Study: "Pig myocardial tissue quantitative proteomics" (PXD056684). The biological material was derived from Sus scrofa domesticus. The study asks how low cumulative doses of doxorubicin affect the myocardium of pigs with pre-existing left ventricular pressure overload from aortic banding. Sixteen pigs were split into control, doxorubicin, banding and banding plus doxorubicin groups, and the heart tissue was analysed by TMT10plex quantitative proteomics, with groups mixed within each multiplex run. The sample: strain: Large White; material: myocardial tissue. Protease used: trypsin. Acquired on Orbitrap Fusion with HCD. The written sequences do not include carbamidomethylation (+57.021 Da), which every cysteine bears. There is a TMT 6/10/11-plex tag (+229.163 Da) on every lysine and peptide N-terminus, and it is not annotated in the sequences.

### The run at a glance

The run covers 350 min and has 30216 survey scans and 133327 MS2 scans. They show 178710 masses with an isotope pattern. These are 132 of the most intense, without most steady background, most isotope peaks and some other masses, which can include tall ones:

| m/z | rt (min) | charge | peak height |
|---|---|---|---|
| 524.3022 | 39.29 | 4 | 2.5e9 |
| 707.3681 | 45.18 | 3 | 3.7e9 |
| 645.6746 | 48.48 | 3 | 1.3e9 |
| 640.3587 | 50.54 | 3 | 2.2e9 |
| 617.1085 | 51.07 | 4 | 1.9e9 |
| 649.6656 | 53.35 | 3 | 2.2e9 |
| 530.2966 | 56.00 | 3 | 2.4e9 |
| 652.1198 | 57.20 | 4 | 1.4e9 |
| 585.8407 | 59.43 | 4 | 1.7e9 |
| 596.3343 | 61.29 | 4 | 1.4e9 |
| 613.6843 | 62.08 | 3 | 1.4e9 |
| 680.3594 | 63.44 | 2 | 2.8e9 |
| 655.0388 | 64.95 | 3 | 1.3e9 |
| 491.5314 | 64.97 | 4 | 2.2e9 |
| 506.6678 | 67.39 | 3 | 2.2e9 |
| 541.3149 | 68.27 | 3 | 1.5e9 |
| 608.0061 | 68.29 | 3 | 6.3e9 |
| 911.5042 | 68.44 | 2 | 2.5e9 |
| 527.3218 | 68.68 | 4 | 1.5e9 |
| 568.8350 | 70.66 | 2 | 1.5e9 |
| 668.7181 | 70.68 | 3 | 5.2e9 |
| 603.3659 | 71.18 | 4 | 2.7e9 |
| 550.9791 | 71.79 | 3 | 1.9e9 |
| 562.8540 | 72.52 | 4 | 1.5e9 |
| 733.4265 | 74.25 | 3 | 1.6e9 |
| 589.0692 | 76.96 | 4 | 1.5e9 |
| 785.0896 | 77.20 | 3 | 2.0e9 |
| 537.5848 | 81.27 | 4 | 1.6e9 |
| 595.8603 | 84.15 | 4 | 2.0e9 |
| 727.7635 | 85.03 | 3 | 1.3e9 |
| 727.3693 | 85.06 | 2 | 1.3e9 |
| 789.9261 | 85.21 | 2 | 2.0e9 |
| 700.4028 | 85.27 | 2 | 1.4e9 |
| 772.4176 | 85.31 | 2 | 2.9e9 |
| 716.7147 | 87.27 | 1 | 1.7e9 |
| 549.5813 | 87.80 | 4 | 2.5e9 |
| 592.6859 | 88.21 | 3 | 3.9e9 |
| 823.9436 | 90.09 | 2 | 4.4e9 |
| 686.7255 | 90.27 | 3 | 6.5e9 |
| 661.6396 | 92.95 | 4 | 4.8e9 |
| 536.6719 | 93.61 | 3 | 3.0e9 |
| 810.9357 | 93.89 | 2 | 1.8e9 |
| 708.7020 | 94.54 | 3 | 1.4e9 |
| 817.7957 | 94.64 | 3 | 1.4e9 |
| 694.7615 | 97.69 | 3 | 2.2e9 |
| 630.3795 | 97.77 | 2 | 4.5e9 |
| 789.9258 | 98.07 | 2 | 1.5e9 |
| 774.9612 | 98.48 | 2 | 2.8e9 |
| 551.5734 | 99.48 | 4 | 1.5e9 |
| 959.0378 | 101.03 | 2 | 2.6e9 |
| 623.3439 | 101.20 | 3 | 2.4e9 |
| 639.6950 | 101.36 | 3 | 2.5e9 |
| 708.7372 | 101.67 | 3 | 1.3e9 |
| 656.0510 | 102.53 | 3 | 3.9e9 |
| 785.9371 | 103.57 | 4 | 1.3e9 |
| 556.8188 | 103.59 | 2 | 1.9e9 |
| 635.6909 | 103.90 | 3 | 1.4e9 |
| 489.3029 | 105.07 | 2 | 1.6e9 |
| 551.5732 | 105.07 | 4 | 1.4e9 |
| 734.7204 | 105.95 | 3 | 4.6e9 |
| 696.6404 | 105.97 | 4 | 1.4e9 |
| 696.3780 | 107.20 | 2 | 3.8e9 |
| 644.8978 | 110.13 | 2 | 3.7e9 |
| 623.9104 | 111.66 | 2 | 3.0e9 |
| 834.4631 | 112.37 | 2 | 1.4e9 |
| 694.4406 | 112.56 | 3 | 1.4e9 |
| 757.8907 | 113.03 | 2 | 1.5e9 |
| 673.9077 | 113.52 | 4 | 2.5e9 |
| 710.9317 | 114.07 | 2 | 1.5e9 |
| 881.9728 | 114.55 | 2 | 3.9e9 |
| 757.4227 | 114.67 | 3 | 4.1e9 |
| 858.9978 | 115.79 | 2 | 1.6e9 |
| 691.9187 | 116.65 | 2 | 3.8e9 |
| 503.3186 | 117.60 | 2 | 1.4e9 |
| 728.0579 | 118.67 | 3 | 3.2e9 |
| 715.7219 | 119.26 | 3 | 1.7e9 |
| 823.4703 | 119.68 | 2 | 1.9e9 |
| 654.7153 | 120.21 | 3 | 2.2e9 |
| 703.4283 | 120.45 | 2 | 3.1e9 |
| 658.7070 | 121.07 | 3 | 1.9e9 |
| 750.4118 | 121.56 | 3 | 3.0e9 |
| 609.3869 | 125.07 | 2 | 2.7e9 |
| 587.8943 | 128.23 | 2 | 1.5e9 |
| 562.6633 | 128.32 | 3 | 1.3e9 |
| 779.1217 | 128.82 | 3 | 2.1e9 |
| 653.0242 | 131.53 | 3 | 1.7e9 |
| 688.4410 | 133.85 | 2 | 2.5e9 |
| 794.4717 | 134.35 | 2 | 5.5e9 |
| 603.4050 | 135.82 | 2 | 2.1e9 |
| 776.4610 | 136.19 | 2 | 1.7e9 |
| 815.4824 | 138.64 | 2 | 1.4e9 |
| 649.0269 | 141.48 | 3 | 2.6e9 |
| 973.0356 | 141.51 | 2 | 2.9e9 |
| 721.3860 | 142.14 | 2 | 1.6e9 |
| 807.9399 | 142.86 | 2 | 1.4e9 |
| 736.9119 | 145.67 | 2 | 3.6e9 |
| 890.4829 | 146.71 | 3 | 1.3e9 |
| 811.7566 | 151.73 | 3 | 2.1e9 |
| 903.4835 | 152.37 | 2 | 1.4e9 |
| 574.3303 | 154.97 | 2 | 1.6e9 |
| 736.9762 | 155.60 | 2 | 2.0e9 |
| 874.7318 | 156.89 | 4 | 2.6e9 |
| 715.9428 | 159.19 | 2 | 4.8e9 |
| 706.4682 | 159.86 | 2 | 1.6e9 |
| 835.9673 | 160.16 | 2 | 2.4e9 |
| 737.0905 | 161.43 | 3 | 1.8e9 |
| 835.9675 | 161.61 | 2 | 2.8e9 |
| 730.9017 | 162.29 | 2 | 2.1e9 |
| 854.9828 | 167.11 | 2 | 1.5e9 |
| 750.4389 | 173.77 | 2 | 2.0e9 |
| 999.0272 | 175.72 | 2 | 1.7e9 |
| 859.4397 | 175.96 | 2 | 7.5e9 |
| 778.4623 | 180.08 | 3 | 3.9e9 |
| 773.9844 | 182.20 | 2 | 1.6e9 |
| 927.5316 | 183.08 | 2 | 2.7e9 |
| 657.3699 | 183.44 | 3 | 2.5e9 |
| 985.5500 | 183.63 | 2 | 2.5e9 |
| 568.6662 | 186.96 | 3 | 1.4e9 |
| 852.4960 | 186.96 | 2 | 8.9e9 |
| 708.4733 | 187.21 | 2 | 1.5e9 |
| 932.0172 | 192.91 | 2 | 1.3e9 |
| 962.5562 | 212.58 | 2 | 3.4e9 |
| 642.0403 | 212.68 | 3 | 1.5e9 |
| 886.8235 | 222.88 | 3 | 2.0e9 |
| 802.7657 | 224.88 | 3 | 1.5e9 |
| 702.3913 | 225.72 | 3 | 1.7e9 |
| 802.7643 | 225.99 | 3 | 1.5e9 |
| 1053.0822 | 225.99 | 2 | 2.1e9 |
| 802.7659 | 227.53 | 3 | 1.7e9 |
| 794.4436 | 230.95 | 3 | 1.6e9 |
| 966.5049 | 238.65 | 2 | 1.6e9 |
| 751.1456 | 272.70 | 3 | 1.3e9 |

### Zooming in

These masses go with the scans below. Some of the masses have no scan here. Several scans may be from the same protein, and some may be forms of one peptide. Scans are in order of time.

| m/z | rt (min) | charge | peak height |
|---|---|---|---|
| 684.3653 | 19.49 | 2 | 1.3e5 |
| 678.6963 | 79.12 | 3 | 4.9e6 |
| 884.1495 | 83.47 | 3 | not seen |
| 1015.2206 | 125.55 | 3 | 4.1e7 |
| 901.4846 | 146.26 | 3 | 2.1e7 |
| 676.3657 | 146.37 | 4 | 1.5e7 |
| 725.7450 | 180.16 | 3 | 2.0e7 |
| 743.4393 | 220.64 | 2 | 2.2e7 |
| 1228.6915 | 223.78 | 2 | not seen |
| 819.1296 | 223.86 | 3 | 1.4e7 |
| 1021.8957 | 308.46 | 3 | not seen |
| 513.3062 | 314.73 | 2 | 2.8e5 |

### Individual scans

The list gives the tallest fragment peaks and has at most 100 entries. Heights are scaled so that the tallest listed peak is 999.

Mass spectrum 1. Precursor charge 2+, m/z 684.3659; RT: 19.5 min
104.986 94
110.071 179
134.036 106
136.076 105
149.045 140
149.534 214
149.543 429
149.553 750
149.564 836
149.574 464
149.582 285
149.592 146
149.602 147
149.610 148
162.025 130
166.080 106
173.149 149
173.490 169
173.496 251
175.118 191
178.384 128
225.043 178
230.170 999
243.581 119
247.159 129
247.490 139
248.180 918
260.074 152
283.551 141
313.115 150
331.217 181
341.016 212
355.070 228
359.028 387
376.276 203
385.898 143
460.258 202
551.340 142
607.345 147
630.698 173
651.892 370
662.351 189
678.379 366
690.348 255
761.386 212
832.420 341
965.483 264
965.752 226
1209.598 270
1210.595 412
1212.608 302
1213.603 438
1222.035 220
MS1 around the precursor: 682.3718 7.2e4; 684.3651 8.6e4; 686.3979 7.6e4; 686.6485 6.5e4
Putative peptide: ETTEAACK
Match confidence: fairly confident, 85%
Other possibilities: TETEAACK - doubtful, 5%
The peaks leave doubt about the order of one residue pair.
From: Glutathione S-transferase kappa 1 (A0A480THA1)
Peaks accounted for (first sequence): 230.170 = intact tag; 331.217 = a1; 376.276 = y1; 460.258 = b2; 607.345 = y3; 662.351 = a4; 678.379 = y4; 690.348 = b4; 761.386 = b5; 832.420 = b6

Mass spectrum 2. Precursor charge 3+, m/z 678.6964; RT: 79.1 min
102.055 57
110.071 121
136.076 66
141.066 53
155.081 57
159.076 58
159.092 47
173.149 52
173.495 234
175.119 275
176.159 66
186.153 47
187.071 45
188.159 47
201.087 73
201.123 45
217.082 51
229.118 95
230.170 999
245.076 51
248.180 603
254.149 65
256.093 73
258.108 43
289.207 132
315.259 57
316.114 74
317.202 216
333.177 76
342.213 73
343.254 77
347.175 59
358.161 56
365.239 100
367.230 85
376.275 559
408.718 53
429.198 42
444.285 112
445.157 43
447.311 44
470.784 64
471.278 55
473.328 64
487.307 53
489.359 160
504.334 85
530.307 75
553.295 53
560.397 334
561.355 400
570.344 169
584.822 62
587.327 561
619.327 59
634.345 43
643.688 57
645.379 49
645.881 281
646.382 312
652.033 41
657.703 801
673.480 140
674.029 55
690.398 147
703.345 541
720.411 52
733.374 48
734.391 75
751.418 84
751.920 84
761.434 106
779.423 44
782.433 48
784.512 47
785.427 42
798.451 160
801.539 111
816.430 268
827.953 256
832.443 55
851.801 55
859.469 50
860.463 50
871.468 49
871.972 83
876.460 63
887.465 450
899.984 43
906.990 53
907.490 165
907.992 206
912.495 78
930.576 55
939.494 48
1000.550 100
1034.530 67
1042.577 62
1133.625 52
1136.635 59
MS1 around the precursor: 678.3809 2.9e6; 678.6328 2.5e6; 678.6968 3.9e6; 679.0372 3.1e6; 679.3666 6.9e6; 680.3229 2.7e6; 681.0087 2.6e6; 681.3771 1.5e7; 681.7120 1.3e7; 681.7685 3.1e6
Putative peptide: TEQDLALGTDAEGQK
Match confidence: confident, 99%
From: Pre-mRNA processing factor 38B (A0A8D1A1Q0)
Peaks accounted for: 102.055 = imm. E; 230.170 = intact tag; 258.108 = int. AEG; 316.114 = int. DAE; 376.275 = y1; 487.307 = y2-NH3; 504.334 = y2; 561.355 = y3; 690.398 = y4; 703.345 = b4; 761.434 = y5; 816.430 = b5; 859.469 = a6; 876.460 = y6; 887.465 = b6; 1000.550 = b7; 1034.530 = y8

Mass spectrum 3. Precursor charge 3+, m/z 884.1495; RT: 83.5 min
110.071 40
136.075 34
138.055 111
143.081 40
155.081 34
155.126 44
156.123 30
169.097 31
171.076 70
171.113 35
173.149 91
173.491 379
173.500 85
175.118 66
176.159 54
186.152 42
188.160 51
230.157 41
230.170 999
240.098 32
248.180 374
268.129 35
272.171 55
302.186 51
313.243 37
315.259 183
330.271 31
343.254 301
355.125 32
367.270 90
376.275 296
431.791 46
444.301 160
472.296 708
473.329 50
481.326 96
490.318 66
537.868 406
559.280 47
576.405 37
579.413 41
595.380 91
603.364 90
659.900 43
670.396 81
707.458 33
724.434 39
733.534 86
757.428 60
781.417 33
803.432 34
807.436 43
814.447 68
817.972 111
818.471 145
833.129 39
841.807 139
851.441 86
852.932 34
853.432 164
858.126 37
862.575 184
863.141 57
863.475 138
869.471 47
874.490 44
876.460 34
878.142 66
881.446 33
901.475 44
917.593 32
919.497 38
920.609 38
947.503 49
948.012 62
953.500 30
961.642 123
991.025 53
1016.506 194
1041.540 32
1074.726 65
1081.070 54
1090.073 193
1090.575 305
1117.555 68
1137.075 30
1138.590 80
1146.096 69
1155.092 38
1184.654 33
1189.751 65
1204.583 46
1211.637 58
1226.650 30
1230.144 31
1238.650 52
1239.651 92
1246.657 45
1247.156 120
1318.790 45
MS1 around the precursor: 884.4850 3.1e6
Putative peptide: LEPTSGSDTSQEDLVEKK
Match confidence: confident, 99%
From: Complement factor I (A0A4X1UZG4)
Peaks accounted for: 230.170 = intact tag; 315.259 = a1; 343.254 = b1; 367.270 = y2++; 376.275 = y1; 431.791 = y3++; 444.301 = a2; 472.296 = b2; 481.326 = y4++; 537.868 = y5++; 595.380 = y6++; 659.900 = y7++; 670.396 = b4; 733.534 = y2; 757.428 = b5; 814.447 = b6; 817.972 = y10++; 818.471 = y10++ M+1; 862.575 = y3; 878.142 = prec-H2O+++; 901.475 = b7; 947.503 = y13++; 948.012 = y13++ M+1; 961.642 = y4; 991.025 = y14++; 1016.506 = b8; 1041.540 = y15++; 1074.726 = y5; 1081.070 = y16-H2O++; 1090.073 = y16++; 1090.575 = y16++ M+1; 1117.555 = b9; 1189.751 = y6; 1204.583 = b10; 1318.790 = y7

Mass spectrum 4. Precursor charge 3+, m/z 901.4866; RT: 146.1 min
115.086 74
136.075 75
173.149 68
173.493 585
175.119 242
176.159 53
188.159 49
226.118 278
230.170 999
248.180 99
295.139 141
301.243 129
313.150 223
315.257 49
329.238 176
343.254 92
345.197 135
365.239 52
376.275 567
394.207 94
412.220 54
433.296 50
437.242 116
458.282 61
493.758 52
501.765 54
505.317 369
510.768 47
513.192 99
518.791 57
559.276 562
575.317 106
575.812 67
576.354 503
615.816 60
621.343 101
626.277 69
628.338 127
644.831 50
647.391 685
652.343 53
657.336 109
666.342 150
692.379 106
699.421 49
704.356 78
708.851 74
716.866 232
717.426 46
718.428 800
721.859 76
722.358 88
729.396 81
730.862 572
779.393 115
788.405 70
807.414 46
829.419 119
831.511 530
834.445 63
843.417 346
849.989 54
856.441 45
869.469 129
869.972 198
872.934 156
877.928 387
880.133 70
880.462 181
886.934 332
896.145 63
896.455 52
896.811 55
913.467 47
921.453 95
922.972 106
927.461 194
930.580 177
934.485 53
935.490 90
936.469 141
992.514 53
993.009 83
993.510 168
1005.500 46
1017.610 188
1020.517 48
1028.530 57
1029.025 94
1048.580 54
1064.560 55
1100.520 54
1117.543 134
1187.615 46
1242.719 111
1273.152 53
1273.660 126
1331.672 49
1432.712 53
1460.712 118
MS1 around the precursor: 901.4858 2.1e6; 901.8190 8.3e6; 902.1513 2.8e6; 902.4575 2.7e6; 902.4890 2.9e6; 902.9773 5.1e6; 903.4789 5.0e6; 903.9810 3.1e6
Putative peptide: VWSRDEDITEPQSVLAAAEK
Match confidence: confident, 99%
From: a variant or close relative of Glutathione S-transferase kappa 1 (A0A480THA1)
Peaks accounted for: 226.118 = int. PQ; 230.170 = intact tag; 295.139 = int. PQS-H2O; 301.243 = a1; 313.150 = int. PQS; 329.238 = b1; 376.275 = y1; 412.220 = int. PQSV; 437.242 = b5++; 501.765 = b6++; 505.317 = y2; 559.276 = b7++; 576.354 = y3; 615.816 = b8++; 647.391 = y4; 657.336 = b9-H2O++; 666.342 = b9++; 718.428 = y5; 721.859 = b10-H2O++; 722.358 = b10-H2O++ M+1; 730.862 = b10++; 779.393 = b11++; 831.511 = y6; 843.417 = b12++; 856.441 = b5-NH3; 877.928 = b13-H2O++; 886.934 = b13++; 927.461 = b14-H2O++; 930.580 = y7; 936.469 = b14++; 993.009 = b15++; 993.510 = b15++ M+1; 1017.610 = y8; 1028.530 = b16++; 1029.025 = b16++ M+1; 1100.520 = b7-NH3; 1117.543 = b7; 1187.615 = y19++; 1242.719 = y10; 1331.672 = b9; 1460.712 = b10

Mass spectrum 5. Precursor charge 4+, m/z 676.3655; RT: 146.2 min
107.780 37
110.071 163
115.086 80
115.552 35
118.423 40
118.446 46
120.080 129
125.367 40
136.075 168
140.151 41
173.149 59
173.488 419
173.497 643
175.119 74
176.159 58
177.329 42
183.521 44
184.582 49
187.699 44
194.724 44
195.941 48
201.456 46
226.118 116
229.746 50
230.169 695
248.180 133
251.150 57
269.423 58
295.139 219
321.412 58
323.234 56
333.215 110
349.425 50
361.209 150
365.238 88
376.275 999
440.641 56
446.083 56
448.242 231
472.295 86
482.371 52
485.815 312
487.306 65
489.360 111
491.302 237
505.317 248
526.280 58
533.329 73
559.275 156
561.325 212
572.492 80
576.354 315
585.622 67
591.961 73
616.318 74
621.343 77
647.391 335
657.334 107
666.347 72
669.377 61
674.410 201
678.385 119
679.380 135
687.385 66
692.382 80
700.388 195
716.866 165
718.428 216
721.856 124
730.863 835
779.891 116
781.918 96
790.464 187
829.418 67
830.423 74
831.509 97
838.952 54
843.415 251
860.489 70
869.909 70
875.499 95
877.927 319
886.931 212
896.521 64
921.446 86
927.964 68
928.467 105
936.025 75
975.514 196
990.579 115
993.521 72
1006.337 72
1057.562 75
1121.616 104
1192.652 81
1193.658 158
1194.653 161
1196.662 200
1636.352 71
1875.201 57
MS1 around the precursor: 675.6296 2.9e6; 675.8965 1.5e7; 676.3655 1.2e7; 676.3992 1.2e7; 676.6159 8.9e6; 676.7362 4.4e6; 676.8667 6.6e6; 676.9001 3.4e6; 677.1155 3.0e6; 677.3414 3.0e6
The same neutral mass as scan 4, at another charge and at about the same time. Recurring here: that scan's b12++, b13++, y1, y2, y3, y4, y5 and y6.
Putative peptide: VWSRDEDITEPQSVLAAAEK
Match confidence: confident, 99%
From: a variant or close relative of Glutathione S-transferase kappa 1 (A0A480THA1)
Peaks accounted for: 230.169 = intact tag; 376.275 = y1; 487.306 = y2-H2O; 505.317 = y2; 559.275 = b7++; 576.354 = y3; 647.391 = y4; 657.334 = b9-H2O++; 666.347 = b9++; 718.428 = y5; 721.856 = b10-H2O++; 730.863 = b10++; 831.509 = y6; 843.415 = b12++; 877.927 = b13-H2O++; 886.931 = b13++

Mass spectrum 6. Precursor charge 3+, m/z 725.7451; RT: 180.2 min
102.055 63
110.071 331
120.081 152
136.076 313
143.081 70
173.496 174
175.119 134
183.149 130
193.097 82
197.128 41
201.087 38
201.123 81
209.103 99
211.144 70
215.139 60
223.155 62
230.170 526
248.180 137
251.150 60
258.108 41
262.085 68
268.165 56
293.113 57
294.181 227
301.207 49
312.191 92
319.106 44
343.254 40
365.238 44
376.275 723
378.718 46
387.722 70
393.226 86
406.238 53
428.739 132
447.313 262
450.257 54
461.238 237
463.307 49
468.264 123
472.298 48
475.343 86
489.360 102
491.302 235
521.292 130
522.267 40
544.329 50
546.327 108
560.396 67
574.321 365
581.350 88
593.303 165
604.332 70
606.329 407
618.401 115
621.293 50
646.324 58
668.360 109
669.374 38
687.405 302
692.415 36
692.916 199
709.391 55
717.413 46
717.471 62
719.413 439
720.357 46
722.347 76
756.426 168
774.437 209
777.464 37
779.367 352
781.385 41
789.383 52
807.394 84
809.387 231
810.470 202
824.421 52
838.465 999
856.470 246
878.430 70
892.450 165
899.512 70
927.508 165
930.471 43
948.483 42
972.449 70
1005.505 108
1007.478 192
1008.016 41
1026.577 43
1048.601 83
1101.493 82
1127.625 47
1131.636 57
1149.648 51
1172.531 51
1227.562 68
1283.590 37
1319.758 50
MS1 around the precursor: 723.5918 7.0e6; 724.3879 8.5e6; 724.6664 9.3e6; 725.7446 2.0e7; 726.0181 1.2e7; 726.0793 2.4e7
Putative peptide: YGAFGLPITVAHLDDK
Match confidence: confident, 99%
From: Glutathione S-transferase kappa 1 (A0A480THA1)
Peaks accounted for: 110.071 = imm. H; 120.081 = imm. F; 136.076 = imm. Y; 230.170 = intact tag; 268.165 = int. GLP; 294.181 = int. PIT-H2O; 312.191 = int. PIT; 365.238 = a1; 376.275 = y1; 428.739 = y5++; 450.257 = b2; 491.302 = y2; 521.292 = b3; 606.329 = y3; 668.360 = b4; 717.413 = y11-NH3++; 719.413 = y4; 810.470 = a6; 838.465 = b6; 856.470 = y5; 927.508 = y6; 1026.577 = y7; 1048.601 = b8; 1127.625 = y8; 1131.636 = b9-H2O; 1149.648 = b9; 1319.758 = b11

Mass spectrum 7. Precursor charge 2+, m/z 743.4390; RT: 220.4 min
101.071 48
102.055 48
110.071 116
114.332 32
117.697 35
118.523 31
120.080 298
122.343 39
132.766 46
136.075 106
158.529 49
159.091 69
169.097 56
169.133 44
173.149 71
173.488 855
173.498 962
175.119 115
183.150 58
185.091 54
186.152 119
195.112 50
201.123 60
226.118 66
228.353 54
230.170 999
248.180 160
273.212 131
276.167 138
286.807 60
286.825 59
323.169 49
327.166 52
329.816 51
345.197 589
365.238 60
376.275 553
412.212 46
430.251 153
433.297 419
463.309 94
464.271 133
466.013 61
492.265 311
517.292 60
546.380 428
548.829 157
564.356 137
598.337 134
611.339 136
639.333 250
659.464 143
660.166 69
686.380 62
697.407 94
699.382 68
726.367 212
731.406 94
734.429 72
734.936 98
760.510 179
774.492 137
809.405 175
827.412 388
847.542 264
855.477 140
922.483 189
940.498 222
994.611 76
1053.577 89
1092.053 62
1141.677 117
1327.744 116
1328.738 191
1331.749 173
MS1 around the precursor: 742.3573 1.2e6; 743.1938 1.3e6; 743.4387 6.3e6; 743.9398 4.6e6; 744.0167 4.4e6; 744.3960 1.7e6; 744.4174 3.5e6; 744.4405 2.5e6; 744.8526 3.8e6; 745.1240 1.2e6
Putative peptide: DFFSTILGK
Match confidence: confident, 99%
From: Glutathione S-transferase kappa 1 (A0A480THA1)
Peaks accounted for: 120.080 = imm. F; 230.170 = intact tag; 345.197 = b1; 376.275 = y1; 433.297 = y2; 464.271 = a2; 492.265 = b2; 546.380 = y3; 611.339 = a3; 639.333 = b3; 659.464 = y4; 726.367 = b4; 734.429 = prec-H2O++; 734.936 = prec-H2O++ M+1; 760.510 = y5; 809.405 = b5-H2O; 827.412 = b5; 847.542 = y6; 922.483 = b6-H2O; 940.498 = b6; 994.611 = y7; 1053.577 = b7; 1141.677 = y8

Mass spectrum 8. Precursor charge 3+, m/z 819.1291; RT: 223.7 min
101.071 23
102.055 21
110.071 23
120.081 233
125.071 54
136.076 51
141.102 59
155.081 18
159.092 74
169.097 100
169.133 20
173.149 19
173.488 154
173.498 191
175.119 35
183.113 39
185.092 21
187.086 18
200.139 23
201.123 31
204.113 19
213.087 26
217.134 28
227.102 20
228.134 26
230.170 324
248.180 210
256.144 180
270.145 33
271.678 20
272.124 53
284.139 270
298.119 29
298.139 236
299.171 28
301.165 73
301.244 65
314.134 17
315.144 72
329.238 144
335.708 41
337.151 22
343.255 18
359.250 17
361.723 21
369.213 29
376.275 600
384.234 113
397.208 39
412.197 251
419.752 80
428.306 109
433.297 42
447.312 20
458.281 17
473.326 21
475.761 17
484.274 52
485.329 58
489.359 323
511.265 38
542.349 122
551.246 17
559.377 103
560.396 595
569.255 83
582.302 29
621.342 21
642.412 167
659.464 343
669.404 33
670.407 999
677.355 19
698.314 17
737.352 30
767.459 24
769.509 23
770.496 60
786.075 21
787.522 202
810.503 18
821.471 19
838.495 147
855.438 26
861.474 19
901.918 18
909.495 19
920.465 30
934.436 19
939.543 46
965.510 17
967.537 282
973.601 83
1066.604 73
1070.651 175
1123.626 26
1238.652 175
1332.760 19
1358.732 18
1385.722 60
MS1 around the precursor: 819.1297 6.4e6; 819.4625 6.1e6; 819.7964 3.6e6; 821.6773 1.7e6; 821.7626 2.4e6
Putative peptide: VVGGQPAEVGDFPWQVAIK
Match confidence: confident, 99%
From: Complement factor I (A0A4X1UZG4)
Peaks accounted for: 101.071 = imm. Q; 102.055 = imm. E; 120.081 = imm. F; 141.102 = int. PA-CO; 159.092 = imm. W; 169.097 = int. PA; 200.139 = int. QV-CO; 228.134 = int. QV; 230.170 = intact tag; 256.144 = int. PW-CO; 272.124 = int. VGD; 284.139 = int. PW; 298.139 = int. PAE; 299.171 = int. QVA; 301.244 = a1; 315.144 = int. WQ; 329.238 = b1; 359.250 = y1-NH3; 376.275 = y1; 397.208 = int. PAEV; 412.197 = int. PWQ; 428.306 = b2; 485.329 = b3; 489.359 = y2; 511.265 = int. PWQV; 542.349 = b4; 560.396 = y3; 569.255 = int. PAEVGD; 582.302 = int. PWQVA; 642.412 = a5; 659.464 = y4; 670.407 = b5; 767.459 = b6; 770.496 = y5-NH3; 787.522 = y5; 810.503 = a7; 821.471 = b7-NH3; 838.495 = b7; 939.543 = a8; 967.537 = b8; 973.601 = y6; 1066.604 = b9; 1070.651 = y7; 1123.626 = b10; 1238.652 = b11; 1332.760 = y9; 1385.722 = b12

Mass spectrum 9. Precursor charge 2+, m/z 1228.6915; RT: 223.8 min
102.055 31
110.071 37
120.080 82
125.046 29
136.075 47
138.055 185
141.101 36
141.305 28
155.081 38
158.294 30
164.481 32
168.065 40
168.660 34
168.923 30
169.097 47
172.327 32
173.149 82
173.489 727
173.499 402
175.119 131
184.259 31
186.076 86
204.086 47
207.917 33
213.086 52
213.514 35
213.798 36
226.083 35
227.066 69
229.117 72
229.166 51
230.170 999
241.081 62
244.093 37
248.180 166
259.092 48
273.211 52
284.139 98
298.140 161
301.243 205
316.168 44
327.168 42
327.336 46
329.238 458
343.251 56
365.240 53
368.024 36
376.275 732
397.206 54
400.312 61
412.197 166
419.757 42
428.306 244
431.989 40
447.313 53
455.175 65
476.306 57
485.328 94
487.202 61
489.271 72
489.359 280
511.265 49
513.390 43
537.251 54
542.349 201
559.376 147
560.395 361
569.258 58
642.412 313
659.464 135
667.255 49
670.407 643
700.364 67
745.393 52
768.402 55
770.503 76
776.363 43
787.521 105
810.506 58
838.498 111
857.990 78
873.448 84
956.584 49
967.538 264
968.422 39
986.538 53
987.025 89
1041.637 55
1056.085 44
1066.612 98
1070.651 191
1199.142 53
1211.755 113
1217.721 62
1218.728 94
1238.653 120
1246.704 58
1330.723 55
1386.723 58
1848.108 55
Putative peptide: VVGGQPAEVGDFPWQVAIK as its M+1 isotope
Match confidence: confident, 99%
From: Complement factor I (A0A4X1UZG4)
Peaks accounted for: 102.055 = imm. E; 120.080 = imm. F; 230.170 = intact tag; 298.140 = int. PAE; 301.243 = a1; 329.238 = b1; 376.275 = y1; 397.206 = int. PAEV; 400.312 = a2; 412.197 = int. PWQ; 428.306 = b2; 485.328 = b3; 489.359 = y2; 511.265 = int. PWQV; 542.349 = b4; 560.395 = y3; 569.258 = int. PAEVGD; 642.412 = a5; 659.464 = y4; 670.407 = b5; 770.503 = y5-NH3; 787.521 = y5; 810.506 = a7; 838.498 = b7; 967.538 = b8; 1066.612 = b9; 1070.651 = y7; 1217.721 = y8; 1218.728 = y8 M+1; 1238.653 = b11

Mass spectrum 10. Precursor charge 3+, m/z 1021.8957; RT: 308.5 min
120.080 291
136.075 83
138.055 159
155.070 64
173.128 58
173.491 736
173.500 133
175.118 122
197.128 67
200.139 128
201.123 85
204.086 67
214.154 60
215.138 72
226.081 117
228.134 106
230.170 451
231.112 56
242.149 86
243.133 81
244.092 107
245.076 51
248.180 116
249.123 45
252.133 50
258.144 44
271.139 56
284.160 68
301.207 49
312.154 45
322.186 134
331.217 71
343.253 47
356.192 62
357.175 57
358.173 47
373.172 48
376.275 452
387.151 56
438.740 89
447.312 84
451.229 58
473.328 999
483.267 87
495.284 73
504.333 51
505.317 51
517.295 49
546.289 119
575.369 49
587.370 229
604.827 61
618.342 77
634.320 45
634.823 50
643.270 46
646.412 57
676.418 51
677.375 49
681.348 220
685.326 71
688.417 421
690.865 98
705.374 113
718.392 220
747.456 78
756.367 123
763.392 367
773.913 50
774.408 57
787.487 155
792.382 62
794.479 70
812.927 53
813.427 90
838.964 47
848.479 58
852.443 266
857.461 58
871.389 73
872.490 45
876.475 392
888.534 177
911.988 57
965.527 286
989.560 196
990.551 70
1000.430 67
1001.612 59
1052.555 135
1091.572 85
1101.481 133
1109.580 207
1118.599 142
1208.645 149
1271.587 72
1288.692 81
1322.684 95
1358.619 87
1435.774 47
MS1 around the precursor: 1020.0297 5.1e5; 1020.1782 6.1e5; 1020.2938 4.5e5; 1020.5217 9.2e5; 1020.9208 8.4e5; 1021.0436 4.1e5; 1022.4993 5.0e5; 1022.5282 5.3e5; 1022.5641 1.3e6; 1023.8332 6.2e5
Putative peptide: TWTSFLSGVNIQIVGDDLTVTNPK
Match confidence: confident, 99%
From: a variant or close relative of Beta-enolase (ENO3, Q1KYT0)
Peaks accounted for: 120.080 = imm. F; 230.170 = intact tag; 258.144 = int. LSG; 271.139 = int. GVN; 331.217 = b1; 356.192 = int. NIQ; 358.173 = int. SGVN; 376.275 = y1; 387.151 = int. VGDD; 473.328 = y2; 517.295 = b2; 587.370 = y3; 618.342 = b3; 688.417 = y4; 705.374 = b4; 787.487 = y5; 852.443 = b5; 888.534 = y6; 965.527 = b6; 1001.612 = y7; 1052.555 = b7; 1091.572 = b8-H2O; 1109.580 = b8; 1208.645 = b9; 1288.692 = y10; 1322.684 = b10; 1435.774 = b11
Probable co-eluting peptide: ANFSNILENEFTVSGLTEDAAYEFR (3+, m/z 1022.83): 175.118 = y1; 322.186 = y2; 451.229 = y3; 685.326 = y5; 756.367 = y6; 763.392 = b5; 871.389 = y7; 876.475 = b6; 989.560 = b7; 1000.430 = y8; 1101.481 = y9; 1118.599 = b8; 1271.587 = y11; 1358.619 = y12

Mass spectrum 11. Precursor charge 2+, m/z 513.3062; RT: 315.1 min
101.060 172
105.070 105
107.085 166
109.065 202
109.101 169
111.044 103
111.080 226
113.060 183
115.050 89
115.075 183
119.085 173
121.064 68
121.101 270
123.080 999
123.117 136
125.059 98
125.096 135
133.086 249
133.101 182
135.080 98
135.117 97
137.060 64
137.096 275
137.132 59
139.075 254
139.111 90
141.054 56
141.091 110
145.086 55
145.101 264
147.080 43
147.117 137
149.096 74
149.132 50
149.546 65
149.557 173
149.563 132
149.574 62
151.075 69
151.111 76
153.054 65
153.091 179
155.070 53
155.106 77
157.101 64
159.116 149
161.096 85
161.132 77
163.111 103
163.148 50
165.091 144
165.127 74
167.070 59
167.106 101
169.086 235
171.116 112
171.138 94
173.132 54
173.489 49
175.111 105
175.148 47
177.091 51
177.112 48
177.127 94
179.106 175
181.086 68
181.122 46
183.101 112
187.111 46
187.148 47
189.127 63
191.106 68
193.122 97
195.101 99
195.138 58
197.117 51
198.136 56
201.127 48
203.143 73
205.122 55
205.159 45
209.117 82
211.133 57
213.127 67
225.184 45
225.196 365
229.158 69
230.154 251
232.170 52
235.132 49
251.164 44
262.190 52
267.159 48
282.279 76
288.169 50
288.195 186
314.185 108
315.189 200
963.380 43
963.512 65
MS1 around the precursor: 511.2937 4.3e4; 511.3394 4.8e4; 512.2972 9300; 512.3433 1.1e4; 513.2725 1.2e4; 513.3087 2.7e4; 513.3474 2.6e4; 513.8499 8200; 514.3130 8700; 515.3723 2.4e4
Putative peptide: SLQGHVR
Match confidence: doubtful, 25%
Other possibilities: something unlisted - leaning, 75%
From: C2H2-type domain-containing protein (A0A8D0P8E4), if the peptide is right
Peaks accounted for: none

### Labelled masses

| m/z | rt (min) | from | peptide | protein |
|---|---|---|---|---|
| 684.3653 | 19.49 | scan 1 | ETTEAACK | Glutathione S-transferase kappa 1 (A0A480THA1) |
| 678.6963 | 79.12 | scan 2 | TEQDLALGTDAEGQK | Pre-mRNA processing factor 38B (A0A8D1A1Q0) |
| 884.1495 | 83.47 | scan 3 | LEPTSGSDTSQEDLVEKK | Complement factor I (A0A4X1UZG4) |
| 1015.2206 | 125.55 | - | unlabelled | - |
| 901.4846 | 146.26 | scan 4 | VWSRDEDITEPQSVLAAAEK | a variant or close relative of Glutathione S-transferase kappa 1 (A0A480THA1) |
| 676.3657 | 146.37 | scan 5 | VWSRDEDITEPQSVLAAAEK | a variant or close relative of Glutathione S-transferase kappa 1 (A0A480THA1) |
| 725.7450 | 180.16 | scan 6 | YGAFGLPITVAHLDDK | Glutathione S-transferase kappa 1 (A0A480THA1) |
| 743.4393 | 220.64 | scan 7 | DFFSTILGK | Glutathione S-transferase kappa 1 (A0A480THA1) |
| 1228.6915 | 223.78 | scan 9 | VVGGQPAEVGDFPWQVAIK as its M+1 isotope | Complement factor I (A0A4X1UZG4) |
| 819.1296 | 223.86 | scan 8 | VVGGQPAEVGDFPWQVAIK | Complement factor I (A0A4X1UZG4) |
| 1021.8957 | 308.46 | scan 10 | TWTSFLSGVNIQIVGDDLTVTNPK | a variant or close relative of ENO3 |
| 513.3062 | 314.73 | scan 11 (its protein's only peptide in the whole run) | SLQGHVR (only a guess) | C2H2-type domain-containing protein (A0A8D0P8E4), if the peptide is right (rests on one peptide) |

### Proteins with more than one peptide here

- Scans 1, 4, 5, 6 and 7: 4 peptides of Glutathione S-transferase kappa 1 (A0A480THA1) or of its close relatives.
- Scans 3, 8 and 9: 2 peptides of Complement factor I (A0A4X1UZG4). These scans cover residues 97-114 and 420-438 of its 662 residues.